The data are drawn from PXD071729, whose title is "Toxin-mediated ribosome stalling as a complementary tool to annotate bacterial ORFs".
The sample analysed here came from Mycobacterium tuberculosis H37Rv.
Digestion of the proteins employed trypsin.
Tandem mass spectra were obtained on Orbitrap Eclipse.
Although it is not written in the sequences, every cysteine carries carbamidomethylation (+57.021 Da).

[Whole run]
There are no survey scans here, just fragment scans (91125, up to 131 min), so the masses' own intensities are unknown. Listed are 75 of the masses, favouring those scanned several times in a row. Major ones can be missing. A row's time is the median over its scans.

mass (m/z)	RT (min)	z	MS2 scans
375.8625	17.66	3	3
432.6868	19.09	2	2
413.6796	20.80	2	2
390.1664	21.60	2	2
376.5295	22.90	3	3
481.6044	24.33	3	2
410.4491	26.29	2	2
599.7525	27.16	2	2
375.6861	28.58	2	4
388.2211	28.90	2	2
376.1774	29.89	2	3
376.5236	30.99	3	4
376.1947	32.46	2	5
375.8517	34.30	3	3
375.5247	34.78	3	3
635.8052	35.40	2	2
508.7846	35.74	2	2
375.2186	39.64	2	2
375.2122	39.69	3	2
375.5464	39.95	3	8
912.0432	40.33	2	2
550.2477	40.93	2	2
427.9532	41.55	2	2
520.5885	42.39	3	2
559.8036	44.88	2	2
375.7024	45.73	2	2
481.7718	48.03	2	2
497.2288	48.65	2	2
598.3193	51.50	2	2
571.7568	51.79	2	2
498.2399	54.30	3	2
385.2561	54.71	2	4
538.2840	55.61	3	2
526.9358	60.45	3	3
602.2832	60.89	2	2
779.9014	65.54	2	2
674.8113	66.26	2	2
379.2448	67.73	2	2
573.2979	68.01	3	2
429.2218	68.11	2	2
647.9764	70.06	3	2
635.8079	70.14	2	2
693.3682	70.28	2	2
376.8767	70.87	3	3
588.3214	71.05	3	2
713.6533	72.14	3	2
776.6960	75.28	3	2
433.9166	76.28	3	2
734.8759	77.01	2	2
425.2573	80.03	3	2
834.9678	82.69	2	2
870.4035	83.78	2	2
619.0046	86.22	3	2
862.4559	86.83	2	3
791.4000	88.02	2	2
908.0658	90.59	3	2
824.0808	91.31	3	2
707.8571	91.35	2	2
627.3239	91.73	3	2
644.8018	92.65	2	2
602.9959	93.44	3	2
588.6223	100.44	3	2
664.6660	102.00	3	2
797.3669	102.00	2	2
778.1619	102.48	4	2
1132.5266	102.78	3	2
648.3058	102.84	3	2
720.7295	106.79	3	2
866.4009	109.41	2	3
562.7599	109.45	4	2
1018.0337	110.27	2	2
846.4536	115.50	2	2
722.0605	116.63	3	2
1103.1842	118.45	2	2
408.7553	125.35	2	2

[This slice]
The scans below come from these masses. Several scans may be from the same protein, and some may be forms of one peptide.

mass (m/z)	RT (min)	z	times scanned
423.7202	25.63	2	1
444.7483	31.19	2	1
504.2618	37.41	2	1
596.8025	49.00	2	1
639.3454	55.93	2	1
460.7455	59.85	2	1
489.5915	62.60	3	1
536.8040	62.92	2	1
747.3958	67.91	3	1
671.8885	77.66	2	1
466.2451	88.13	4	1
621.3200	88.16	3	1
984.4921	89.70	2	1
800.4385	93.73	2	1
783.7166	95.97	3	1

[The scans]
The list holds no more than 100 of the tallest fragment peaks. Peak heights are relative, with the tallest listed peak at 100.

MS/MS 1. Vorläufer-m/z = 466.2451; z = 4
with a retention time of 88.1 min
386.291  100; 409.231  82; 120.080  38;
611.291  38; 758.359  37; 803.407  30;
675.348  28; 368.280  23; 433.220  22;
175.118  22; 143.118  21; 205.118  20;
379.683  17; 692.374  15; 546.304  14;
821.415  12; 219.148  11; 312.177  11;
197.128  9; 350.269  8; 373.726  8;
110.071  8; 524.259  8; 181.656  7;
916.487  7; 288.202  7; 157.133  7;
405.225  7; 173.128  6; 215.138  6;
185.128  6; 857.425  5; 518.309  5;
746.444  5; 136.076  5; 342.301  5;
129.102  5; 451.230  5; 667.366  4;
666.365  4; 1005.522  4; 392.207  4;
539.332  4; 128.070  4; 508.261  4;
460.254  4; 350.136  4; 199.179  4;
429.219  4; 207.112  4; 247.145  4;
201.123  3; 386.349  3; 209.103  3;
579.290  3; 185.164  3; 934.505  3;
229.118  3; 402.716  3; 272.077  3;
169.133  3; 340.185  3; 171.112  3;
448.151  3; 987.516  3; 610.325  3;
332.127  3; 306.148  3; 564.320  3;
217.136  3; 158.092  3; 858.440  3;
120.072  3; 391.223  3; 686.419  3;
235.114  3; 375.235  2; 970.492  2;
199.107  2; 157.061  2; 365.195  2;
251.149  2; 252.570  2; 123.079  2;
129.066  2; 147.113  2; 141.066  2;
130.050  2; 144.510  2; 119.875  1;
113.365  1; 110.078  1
Sequence: ELAHLEQLAVFSDPHR 0.99
Ions assigned:
110.071 → imm(H)
120.080 → imm(F)
143.118 → internal AV-28
157.133 → internal LA-28
158.092 → y(1)-17
171.112 → internal AV
175.118 → y(1)
185.128 → internal LA
205.118 → y(3)^2+
209.103 → internal AH
215.138 → a(2)
219.148 → internal VF-28
247.145 → internal VF
251.149 → internal HL
306.148 → y(5)^2+
312.177 → y(2)
332.127 → internal FSD-18
350.136 → internal FSD
379.683 → y(6)^2+
391.223 → y(3)-18
392.207 → y(3)-17
409.231 → y(3)
429.219 → y(7)^2+
433.220 → b(4)-18
451.230 → b(4)
524.259 → y(4)
546.304 → b(5)-18
564.320 → b(5)
611.291 → y(5)
675.348 → b(6)-18
758.359 → y(6)
803.407 → b(7)-18
821.415 → b(7)
857.425 → y(7)
858.440 → y(15)-17^2+
916.487 → b(8)-18
934.505 → b(8)
987.516 → b(9)-18
1005.522 → b(9)

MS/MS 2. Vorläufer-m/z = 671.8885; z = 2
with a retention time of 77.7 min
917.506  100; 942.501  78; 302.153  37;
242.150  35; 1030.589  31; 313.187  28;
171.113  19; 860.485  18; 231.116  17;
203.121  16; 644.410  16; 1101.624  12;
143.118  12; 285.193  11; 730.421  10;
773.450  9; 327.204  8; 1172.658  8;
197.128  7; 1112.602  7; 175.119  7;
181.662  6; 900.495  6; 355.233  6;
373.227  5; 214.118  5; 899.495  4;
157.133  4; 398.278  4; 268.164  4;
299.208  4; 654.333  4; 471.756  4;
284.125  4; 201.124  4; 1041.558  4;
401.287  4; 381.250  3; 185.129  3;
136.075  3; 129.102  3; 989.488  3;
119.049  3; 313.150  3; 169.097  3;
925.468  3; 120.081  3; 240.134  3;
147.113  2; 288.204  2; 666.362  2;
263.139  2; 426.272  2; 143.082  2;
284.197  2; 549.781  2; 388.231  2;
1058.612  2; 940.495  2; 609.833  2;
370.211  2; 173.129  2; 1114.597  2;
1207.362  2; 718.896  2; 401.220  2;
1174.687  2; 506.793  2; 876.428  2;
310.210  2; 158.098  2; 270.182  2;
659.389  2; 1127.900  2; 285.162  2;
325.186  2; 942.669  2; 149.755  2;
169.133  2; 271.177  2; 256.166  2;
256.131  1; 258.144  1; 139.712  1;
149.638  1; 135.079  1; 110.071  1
Sequence: VAAAIGSEGSVLLR 0.99
Ions assigned:
143.082 → internal AA
143.118 → a(2)
157.133 → internal AI-28
171.113 → b(2)
175.119 → y(1)
185.129 → internal AI
214.118 → internal AAA
240.134 → internal IGS-18
242.150 → b(3)
256.166 → internal AAI
258.144 → internal IGS
271.177 → y(2)-17
285.193 → a(4)
288.204 → y(2)
313.187 → b(4)
327.204 → internal AAAI
398.278 → a(5)
401.287 → y(3)
426.272 → b(5)
506.793 → y(10)-18^2+
644.410 → y(6)
773.450 → y(7)
860.485 → y(8)
899.495 → y(9)-18
917.506 → y(9)
1030.589 → y(10)
1101.624 → y(11)
1172.658 → y(12)
Probably co-isolated: MVAVPDAASIAAAR (2+), giving b(2) 231.116, b(3) 302.153, y(4) 388.231, b(4) 401.220, y(8) 730.421, y(10) 942.501, y(12) 1112.602

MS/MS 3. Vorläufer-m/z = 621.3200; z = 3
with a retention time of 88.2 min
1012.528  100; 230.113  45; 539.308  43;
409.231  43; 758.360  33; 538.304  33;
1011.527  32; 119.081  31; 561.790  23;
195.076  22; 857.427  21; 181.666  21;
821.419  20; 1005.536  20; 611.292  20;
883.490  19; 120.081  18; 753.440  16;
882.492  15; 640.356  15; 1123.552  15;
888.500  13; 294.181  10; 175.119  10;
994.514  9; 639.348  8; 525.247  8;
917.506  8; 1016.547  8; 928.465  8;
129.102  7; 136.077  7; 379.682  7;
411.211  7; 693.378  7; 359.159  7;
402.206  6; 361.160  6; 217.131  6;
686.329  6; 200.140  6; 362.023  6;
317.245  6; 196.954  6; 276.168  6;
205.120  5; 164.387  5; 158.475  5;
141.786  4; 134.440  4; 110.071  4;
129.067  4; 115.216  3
Same neutral mass as scan 1, in a different charge state and at about the same time. Shared peaks include that scan's b(9), y(1), y(3), y(3)^2+, y(5), y(6), y(6)^2+ and y(7).
Sequence: ELAHLEQLAVFSDPHR 0.90
Ions assigned:
110.071 → imm(H)
120.081 → imm(F)
175.119 → y(1)
205.120 → y(3)^2+
379.682 → y(6)^2+
402.206 → b(7)-18^2+
409.231 → y(3)
411.211 → b(7)^2+
611.292 → y(5)
758.360 → y(6)
821.419 → b(7)
857.427 → y(7)
928.465 → y(8)
1005.536 → b(9)

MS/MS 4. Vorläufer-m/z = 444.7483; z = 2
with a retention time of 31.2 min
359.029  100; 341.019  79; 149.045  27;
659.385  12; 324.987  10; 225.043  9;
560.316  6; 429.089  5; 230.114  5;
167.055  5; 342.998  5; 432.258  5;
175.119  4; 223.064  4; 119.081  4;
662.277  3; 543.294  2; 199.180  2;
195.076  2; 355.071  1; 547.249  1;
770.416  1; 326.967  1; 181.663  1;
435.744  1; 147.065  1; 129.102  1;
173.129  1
Sequence: TQVQGLSR 0.90
Ions assigned:
175.119 → y(1)
230.114 → b(2)
432.258 → y(4)
435.744 → precursor-18^2+
543.294 → y(5)-17
560.316 → y(5)
659.385 → y(6)
770.416 → y(7)-17

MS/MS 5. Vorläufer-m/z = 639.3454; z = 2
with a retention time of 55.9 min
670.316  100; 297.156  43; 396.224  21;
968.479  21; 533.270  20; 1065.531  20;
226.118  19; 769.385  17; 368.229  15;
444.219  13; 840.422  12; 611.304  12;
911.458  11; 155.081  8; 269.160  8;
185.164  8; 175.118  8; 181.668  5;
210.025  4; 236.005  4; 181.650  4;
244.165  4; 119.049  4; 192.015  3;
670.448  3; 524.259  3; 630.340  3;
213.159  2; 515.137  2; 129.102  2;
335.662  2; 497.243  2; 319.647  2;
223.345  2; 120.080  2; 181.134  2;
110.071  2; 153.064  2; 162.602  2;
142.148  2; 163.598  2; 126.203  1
Sequence: LVPGAAVPEGPDR 0.99
Ions assigned:
155.081 → internal PG
175.118 → y(1)
185.164 → a(2)
213.159 → b(2)
226.118 → internal PGA
297.156 → internal PGAA
335.662 → y(6)^2+
396.224 → internal PGAAV
444.219 → y(4)
524.259 → y(11)-18^2+
533.270 → y(11)^2+
630.340 → precursor-18^2+
670.316 → y(6)
769.385 → y(7)
840.422 → y(8)
911.458 → y(9)
968.479 → y(10)
1065.531 → y(11)

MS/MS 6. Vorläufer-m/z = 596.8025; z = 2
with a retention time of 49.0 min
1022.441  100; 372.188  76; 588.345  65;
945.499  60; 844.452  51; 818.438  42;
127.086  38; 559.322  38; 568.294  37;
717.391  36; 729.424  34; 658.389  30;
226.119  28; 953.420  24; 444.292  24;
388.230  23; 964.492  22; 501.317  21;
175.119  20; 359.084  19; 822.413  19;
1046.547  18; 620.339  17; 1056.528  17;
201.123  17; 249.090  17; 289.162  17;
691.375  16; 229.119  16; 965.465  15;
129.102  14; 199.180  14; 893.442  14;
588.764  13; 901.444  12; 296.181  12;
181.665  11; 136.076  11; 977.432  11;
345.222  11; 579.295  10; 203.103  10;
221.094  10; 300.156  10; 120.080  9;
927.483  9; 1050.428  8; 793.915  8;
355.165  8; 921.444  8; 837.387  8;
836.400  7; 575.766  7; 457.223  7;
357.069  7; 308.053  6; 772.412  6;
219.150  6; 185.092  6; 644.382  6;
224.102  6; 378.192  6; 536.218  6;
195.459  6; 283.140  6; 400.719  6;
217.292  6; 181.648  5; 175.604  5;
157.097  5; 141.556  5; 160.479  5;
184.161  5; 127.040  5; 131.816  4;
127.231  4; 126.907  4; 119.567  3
Sequence: VEAAMASTSGLR 0.90
Ions assigned:
175.119 → y(1)
201.123 → a(2)
229.119 → b(2)
300.156 → b(3)
345.222 → y(3)
620.339 → y(6)
691.375 → y(7)
822.413 → y(8)
893.442 → y(9)
964.492 → y(10)
Probably co-isolated: M[+15.9949]TTDAVDVVAR (2+), giving b(2) 249.090, y(4) 444.292, y(5) 559.322, y(6) 658.389, y(7) 729.424, y(8) 844.452, y(9) 945.499, y(10) 1046.547

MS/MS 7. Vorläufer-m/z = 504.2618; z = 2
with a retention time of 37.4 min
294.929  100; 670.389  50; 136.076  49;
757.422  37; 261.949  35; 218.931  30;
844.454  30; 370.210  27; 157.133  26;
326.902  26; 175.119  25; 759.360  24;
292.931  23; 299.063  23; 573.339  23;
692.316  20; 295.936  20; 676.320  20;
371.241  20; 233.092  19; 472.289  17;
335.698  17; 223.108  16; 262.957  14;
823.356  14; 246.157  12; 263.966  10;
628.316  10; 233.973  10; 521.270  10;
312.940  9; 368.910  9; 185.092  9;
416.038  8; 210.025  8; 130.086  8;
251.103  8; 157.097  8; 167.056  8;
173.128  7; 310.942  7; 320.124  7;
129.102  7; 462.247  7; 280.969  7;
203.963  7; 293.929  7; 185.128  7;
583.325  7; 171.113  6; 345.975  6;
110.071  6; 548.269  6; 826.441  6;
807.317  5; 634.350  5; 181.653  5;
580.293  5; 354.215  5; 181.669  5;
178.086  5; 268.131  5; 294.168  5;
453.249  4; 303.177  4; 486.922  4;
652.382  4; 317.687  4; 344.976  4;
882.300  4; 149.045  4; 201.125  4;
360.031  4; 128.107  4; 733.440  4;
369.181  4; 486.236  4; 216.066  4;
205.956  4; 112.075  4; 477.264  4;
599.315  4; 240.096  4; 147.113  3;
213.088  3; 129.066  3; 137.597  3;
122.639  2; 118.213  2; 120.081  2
Sequence: YSSPTTPVR 0.99
Ions assigned:
136.076 → imm(Y)
175.119 → y(1)
223.108 → a(2)
233.092 → b(2)-18
251.103 → b(2)
320.124 → b(3)-18
335.698 → y(6)^2+
354.215 → y(3)-17
370.210 → y(7)-18^2+
371.241 → y(3)
472.289 → y(4)
573.339 → y(5)
652.382 → y(6)-18
670.389 → y(6)
757.422 → y(7)
826.441 → y(8)-18
844.454 → y(8)

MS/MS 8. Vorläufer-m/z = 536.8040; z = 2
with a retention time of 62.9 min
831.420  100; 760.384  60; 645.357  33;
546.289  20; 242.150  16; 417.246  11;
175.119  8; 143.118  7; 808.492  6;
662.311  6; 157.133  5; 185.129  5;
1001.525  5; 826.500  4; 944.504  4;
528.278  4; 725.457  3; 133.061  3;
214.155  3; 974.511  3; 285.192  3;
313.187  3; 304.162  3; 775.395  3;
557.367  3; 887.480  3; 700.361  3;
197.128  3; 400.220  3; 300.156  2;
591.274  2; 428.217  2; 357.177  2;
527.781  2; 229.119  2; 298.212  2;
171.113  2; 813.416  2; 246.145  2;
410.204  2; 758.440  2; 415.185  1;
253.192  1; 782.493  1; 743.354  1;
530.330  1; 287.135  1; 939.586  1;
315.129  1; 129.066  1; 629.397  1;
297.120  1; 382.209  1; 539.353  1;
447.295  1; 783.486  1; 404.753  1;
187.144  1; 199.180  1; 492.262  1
Sequence: ALLLAGEETR 0.90
Ions assigned:
157.133 → a(2)
175.119 → y(1)
185.129 → b(2)
287.135 → y(5)-18^2+
298.212 → b(3)
539.353 → b(6)
591.274 → y(5)
662.311 → y(6)
775.395 → y(7)
Probably co-isolated: VSEEVLLER (2+), giving y(2) 304.162, y(3) 417.246, y(4) 530.330, y(5) 629.397, y(6) 758.440, y(7) 887.480, y(8) 974.511

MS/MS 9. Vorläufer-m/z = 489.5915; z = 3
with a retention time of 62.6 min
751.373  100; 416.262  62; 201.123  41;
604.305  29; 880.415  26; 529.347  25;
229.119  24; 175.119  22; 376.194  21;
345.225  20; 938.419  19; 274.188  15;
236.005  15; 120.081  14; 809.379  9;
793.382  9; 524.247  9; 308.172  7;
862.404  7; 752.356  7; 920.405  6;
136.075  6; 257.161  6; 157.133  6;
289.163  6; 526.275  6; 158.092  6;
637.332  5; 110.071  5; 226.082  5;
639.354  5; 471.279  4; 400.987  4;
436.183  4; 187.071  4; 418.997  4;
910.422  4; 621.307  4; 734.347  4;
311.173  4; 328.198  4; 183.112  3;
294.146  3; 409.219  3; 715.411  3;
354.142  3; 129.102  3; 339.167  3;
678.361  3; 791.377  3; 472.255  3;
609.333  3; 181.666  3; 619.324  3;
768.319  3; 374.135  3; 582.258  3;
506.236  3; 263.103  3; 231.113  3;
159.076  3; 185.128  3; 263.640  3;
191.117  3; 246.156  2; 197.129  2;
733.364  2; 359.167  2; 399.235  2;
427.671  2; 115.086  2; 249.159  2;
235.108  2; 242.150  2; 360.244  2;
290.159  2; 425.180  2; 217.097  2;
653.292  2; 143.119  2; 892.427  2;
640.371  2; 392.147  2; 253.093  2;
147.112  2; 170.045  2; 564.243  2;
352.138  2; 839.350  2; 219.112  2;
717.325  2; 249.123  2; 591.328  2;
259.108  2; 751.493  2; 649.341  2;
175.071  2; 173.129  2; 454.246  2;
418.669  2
Sequence: VAHTDLDGEIAAVR 0.99
Ions assigned:
110.071 → imm(H)
143.119 → a(2)
158.092 → y(1)-17
175.119 → y(1)
242.150 → internal AAV
257.161 → y(2)-17
274.188 → y(2)
290.159 → b(3)-18
308.172 → b(3)
328.198 → y(3)-17
345.225 → y(3)
354.142 → internal HTD
399.235 → y(4)-17
409.219 → b(4)
416.262 → y(4)
425.180 → internal AHTD
506.236 → b(5)-18
524.247 → b(5)
529.347 → y(5)
609.333 → a(6)
619.324 → b(6)-18
637.332 → b(6)
715.411 → y(7)
734.347 → b(7)-18
752.356 → b(7)
809.379 → b(8)
910.422 → a(9)
920.405 → b(9)-18
938.419 → b(9)
Probably co-isolated: VEFDLSGGR (2+), giving b(2) 229.119, y(3) 289.163, y(4) 376.194, y(6) 604.305, y(7) 751.373, y(8) 880.415

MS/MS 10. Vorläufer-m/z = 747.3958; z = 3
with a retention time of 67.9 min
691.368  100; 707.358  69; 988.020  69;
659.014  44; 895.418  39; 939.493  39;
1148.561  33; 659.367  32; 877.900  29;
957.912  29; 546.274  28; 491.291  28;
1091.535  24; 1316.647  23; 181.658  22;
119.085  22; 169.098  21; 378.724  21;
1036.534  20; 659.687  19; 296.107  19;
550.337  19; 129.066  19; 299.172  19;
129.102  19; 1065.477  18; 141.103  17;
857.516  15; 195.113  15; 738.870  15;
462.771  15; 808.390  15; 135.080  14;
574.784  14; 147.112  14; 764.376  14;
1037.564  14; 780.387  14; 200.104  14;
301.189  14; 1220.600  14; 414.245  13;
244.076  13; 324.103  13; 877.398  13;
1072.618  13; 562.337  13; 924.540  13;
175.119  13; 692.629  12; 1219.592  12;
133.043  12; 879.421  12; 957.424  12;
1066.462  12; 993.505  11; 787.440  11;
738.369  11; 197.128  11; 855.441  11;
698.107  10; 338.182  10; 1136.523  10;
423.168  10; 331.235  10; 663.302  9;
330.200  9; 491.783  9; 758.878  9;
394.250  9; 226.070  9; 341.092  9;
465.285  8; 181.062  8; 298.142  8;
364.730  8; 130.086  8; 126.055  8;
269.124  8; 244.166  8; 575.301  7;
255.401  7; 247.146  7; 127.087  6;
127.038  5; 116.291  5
Sequence: PAPPPAKPAPPAGPVDDDVIYR 0.99
Ions assigned:
141.103 → a(2)
169.098 → b(2)
175.119 → y(1)
330.200 → b(7)^2+
338.182 → y(2)
378.724 → b(8)^2+
414.245 → b(9)^2+
462.771 → b(10)^2+
465.285 → internal PAKPA
546.274 → y(9)^2+
550.337 → y(4)
562.337 → internal PPAKPA
574.784 → y(10)^2+
659.014 → y(19)^3+
691.368 → y(20)^3+
707.358 → y(13)^2+
780.387 → y(6)
855.441 → y(16)^2+
877.398 → y(7)-18
895.418 → y(7)
924.540 → b(10)
939.493 → y(18)^2+
988.020 → y(19)^2+
1036.534 → y(20)^2+
1091.535 → y(9)
1148.561 → y(10)
1219.592 → y(11)
1220.600 → y(11) M+1
1316.647 → y(12)

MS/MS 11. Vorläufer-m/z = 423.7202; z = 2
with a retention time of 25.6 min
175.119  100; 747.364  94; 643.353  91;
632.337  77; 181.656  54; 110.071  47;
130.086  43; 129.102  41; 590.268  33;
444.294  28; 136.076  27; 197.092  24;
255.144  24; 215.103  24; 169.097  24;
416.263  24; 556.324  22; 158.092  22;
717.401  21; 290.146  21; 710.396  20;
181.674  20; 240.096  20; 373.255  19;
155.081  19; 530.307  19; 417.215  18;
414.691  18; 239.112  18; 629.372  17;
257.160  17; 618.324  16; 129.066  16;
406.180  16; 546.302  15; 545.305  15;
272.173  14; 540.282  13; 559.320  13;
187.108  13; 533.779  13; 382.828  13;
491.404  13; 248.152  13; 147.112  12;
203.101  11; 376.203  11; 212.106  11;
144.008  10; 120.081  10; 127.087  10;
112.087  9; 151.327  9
Sequence: VDSEQIR 0.90
Ions assigned:
112.087 → imm(R-17)
158.092 → y(1)-17
175.119 → y(1)
187.108 → a(2)
197.092 → b(2)-18
215.103 → b(2)
416.263 → y(3)
545.305 → y(4)
632.337 → y(5)
747.364 → y(6)

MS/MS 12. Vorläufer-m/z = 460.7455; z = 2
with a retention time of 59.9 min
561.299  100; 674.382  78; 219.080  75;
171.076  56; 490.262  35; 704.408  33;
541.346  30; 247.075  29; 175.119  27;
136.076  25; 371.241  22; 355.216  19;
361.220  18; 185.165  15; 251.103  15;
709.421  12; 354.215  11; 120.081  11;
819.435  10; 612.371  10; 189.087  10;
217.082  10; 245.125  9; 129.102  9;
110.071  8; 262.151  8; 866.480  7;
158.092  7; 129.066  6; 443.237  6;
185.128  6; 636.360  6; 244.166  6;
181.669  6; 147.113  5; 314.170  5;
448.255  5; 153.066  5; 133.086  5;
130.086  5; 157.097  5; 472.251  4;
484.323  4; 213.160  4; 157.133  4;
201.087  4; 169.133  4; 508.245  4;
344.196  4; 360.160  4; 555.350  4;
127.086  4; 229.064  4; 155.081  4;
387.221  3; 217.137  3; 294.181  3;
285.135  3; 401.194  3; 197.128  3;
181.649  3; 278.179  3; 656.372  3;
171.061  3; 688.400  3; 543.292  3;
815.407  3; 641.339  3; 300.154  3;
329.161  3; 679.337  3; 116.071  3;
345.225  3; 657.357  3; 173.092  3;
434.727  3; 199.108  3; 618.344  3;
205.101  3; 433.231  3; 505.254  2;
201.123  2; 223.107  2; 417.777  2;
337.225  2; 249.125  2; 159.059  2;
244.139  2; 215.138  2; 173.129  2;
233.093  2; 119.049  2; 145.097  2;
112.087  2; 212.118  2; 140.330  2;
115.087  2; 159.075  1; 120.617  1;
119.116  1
Sequence: TDYGLPVR 0.99
Ions assigned:
112.087 → imm(R-17)
136.076 → imm(Y)
158.092 → y(1)-17
175.119 → y(1)
189.087 → a(2)
217.082 → b(2)
344.196 → y(6)-17^2+
354.215 → y(3)-17
371.241 → y(3)
484.323 → y(4)
541.346 → y(5)
704.408 → y(6)
819.435 → y(7)
Probably co-isolated: DMLAEVSR (2+), giving b(2) 247.075, y(2) 262.151, b(3) 360.160, y(3) 361.220, y(4) 490.262, y(5) 561.299, y(6) 674.382

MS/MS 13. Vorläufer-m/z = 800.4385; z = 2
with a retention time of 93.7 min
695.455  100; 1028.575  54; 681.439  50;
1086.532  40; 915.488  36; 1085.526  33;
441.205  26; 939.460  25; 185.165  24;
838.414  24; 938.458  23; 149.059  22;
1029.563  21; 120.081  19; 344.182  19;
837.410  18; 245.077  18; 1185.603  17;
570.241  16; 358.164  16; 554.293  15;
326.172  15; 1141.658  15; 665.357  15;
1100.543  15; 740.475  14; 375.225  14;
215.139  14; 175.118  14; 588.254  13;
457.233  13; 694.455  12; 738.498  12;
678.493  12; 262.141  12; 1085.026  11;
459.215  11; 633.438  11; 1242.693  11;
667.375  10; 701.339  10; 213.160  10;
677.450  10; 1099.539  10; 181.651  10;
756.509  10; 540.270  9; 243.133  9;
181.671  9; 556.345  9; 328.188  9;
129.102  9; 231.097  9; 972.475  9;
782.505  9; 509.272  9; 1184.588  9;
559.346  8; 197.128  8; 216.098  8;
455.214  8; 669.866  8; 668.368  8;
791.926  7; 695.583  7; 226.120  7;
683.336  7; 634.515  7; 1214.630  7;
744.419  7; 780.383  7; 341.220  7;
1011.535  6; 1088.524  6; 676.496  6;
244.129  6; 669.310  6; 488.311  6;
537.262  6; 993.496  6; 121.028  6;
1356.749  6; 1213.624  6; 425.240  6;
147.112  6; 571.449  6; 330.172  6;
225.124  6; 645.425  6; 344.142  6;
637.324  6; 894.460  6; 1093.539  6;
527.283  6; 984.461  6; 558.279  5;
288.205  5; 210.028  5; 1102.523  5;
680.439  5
Sequence: SGVNTLLNGGQALLDK 0.99
Ions assigned:
129.102 → y(1)-18
147.112 → y(1)
226.120 → b(3)-18
244.129 → b(3)
262.141 → y(2)
375.225 → y(3)
441.205 → b(5)-18
459.215 → b(5)
488.311 → y(4)
554.293 → b(6)-18
559.346 → y(5)
667.375 → b(7)-18
668.368 → b(7)-17
669.866 → y(13)-18^2+
744.419 → y(7)
791.926 → precursor-17^2+
915.488 → y(9)
1011.535 → y(10)-17
1028.575 → y(10)
1141.658 → y(11)
1242.693 → y(12)
1356.749 → y(13)
Probably co-isolated: VLQATNNDKDIVFTGDTLFER (3+), giving y(1) 175.118, b(2) 213.160, b(3) 341.220, y(7) 837.410, y(8) 938.458, y(9) 1085.526, b(10) 1099.539, y(10) 1184.588

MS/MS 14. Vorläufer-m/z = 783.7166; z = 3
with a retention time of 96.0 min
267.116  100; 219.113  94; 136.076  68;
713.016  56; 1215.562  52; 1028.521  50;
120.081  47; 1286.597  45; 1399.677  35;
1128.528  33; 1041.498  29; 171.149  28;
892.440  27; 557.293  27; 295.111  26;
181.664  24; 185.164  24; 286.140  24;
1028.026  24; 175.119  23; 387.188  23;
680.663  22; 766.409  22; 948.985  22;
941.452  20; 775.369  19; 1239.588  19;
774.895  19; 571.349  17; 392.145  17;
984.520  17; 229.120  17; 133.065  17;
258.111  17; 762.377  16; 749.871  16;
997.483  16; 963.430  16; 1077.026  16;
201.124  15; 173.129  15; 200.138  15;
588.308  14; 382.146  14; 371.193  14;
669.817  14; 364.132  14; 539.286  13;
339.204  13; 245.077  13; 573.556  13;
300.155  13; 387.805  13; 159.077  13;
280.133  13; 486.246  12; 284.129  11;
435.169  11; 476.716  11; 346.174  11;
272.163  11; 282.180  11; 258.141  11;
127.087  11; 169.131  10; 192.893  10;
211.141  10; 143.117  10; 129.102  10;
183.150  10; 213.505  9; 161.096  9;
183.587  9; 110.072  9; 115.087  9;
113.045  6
Sequence: YMSALDVAVLASSTGHDVEGAQK 0.90
Ions assigned:
110.072 → imm(H)
129.102 → y(1)-18
136.076 → imm(Y)
258.111 → internal EGA
258.141 → y(2)-17
267.116 → a(2)
272.163 → internal SAL
286.140 → internal DVA
295.111 → b(2)
300.155 → internal ALD
364.132 → b(3)-18
382.146 → b(3)
387.188 → internal SALD
435.169 → b(4)-18
749.871 → y(15)^2+
892.440 → y(18)^2+
948.985 → y(19)^2+
984.520 → y(20)^2+
1028.026 → y(21)^2+
1028.521 → y(21)^2+ M+1
1041.498 → y(10)
1128.528 → y(11)
1215.562 → y(12)
1286.597 → y(13)
1399.677 → y(14)

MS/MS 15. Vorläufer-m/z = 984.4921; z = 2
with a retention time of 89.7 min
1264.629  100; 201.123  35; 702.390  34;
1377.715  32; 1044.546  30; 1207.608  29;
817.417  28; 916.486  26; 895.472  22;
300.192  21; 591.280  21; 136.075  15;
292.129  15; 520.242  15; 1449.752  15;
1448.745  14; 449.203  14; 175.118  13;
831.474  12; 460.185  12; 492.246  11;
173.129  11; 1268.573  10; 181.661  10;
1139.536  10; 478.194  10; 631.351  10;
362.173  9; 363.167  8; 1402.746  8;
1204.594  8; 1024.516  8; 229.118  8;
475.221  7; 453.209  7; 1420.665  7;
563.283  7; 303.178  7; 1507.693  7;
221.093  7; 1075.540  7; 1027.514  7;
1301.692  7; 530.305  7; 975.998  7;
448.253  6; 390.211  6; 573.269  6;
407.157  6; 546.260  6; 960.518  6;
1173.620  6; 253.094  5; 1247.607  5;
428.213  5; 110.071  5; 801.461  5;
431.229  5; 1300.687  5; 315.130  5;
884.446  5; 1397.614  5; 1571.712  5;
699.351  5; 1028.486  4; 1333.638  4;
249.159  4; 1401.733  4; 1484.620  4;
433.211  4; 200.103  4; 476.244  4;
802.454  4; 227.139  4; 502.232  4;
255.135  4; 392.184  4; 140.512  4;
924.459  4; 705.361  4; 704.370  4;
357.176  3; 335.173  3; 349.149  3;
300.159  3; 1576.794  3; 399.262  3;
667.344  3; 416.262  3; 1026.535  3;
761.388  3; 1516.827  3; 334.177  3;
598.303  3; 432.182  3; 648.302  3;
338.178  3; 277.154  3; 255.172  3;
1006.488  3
Sequence: DIYGAALGYQVDATNLQR 0.99
Ions assigned:
136.075 → imm(Y)
175.118 → y(1)
200.103 → internal GAA
201.123 → a(2)
221.093 → internal YG
229.118 → b(2)
249.159 → internal IY-28
277.154 → internal IY
292.129 → internal YQ
303.178 → y(2)
334.177 → internal IYG
349.149 → internal GYQ
363.167 → internal YGAA
392.184 → b(3)
416.262 → y(3)
449.203 → b(4)
492.246 → a(5)
502.232 → b(5)-18
520.242 → b(5)
530.305 → y(4)
563.283 → a(6)
573.269 → b(6)-18
591.280 → b(6)
631.351 → y(5)
702.390 → y(6)
761.388 → b(8)
817.417 → y(7)
916.486 → y(8)
1026.535 → y(9)-18
1027.514 → y(9)-17
1044.546 → y(9)
1207.608 → y(10)
1247.607 → y(11)-17
1264.629 → y(11)
1377.715 → y(12)
1420.665 → b(14)-18
1448.745 → y(13)
1449.752 → y(13) M+1
Probably co-isolated: SLVVSSEEDEPVTM[+15.9949]YLR (2+), giving b(3) 300.192, b(4) 399.262, y(4) 598.303, y(5) 699.351, y(7) 895.472, y(8) 1024.516, y(9) 1139.536

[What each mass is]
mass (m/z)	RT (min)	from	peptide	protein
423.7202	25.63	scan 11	VDSEQIR	histidine kinase (Q93IG6)
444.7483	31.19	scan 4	TQVQGLSR	histidine kinase (Q93IG6)
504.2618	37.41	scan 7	YSSPTTPVR	histidine kinase (Q93IG6)
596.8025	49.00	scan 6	VEAAMASTSGLR	histidine kinase (Q93IG6)
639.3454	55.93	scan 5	LVPGAAVPEGPDR	histidine kinase (Q93IG6)
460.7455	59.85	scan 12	TDYGLPVR	histidine kinase (Q93IG6)
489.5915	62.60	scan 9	VAHTDLDGEIAAVR	histidine kinase (Q93IG6)
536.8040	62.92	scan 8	ALLLAGEETR	histidine kinase (Q93IG6)
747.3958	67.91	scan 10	PAPPPAKPAPPAGPVDDDVIYR	histidine kinase (Q93IG6)
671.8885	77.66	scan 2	VAAAIGSEGSVLLR	histidine kinase (Q93IG6)
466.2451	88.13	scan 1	ELAHLEQLAVFSDPHR	Conserved protein (O06597)
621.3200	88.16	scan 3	ELAHLEQLAVFSDPHR	Conserved protein (O06597)
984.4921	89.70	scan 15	DIYGAALGYQVDATNLQR	Conserved protein (O06597)
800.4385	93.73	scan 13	SGVNTLLNGGQALLDK	histidine kinase (Q93IG6)
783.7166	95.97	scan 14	YMSALDVAVLASSTGHDVEGAQK	histidine kinase (Q93IG6)

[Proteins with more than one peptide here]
- Scans 1, 3 and 15: 2 peptides of Conserved protein (Rv1593c, O06597). These scans cover residues 76-91 and 169-186 of its 236 residues.
- Scans 2, 4, 5, 6, 7, 8, 9, 10, 11, 12, 13 and 14: 12 peptides of histidine kinase (Rv3365c, Q93IG6). These scans cover residues 66-77, 92-114, 138-153, 185-199, 357-370, 402-411, 538-560, 727-748, 792-799 and 805-817 of its 876 residues.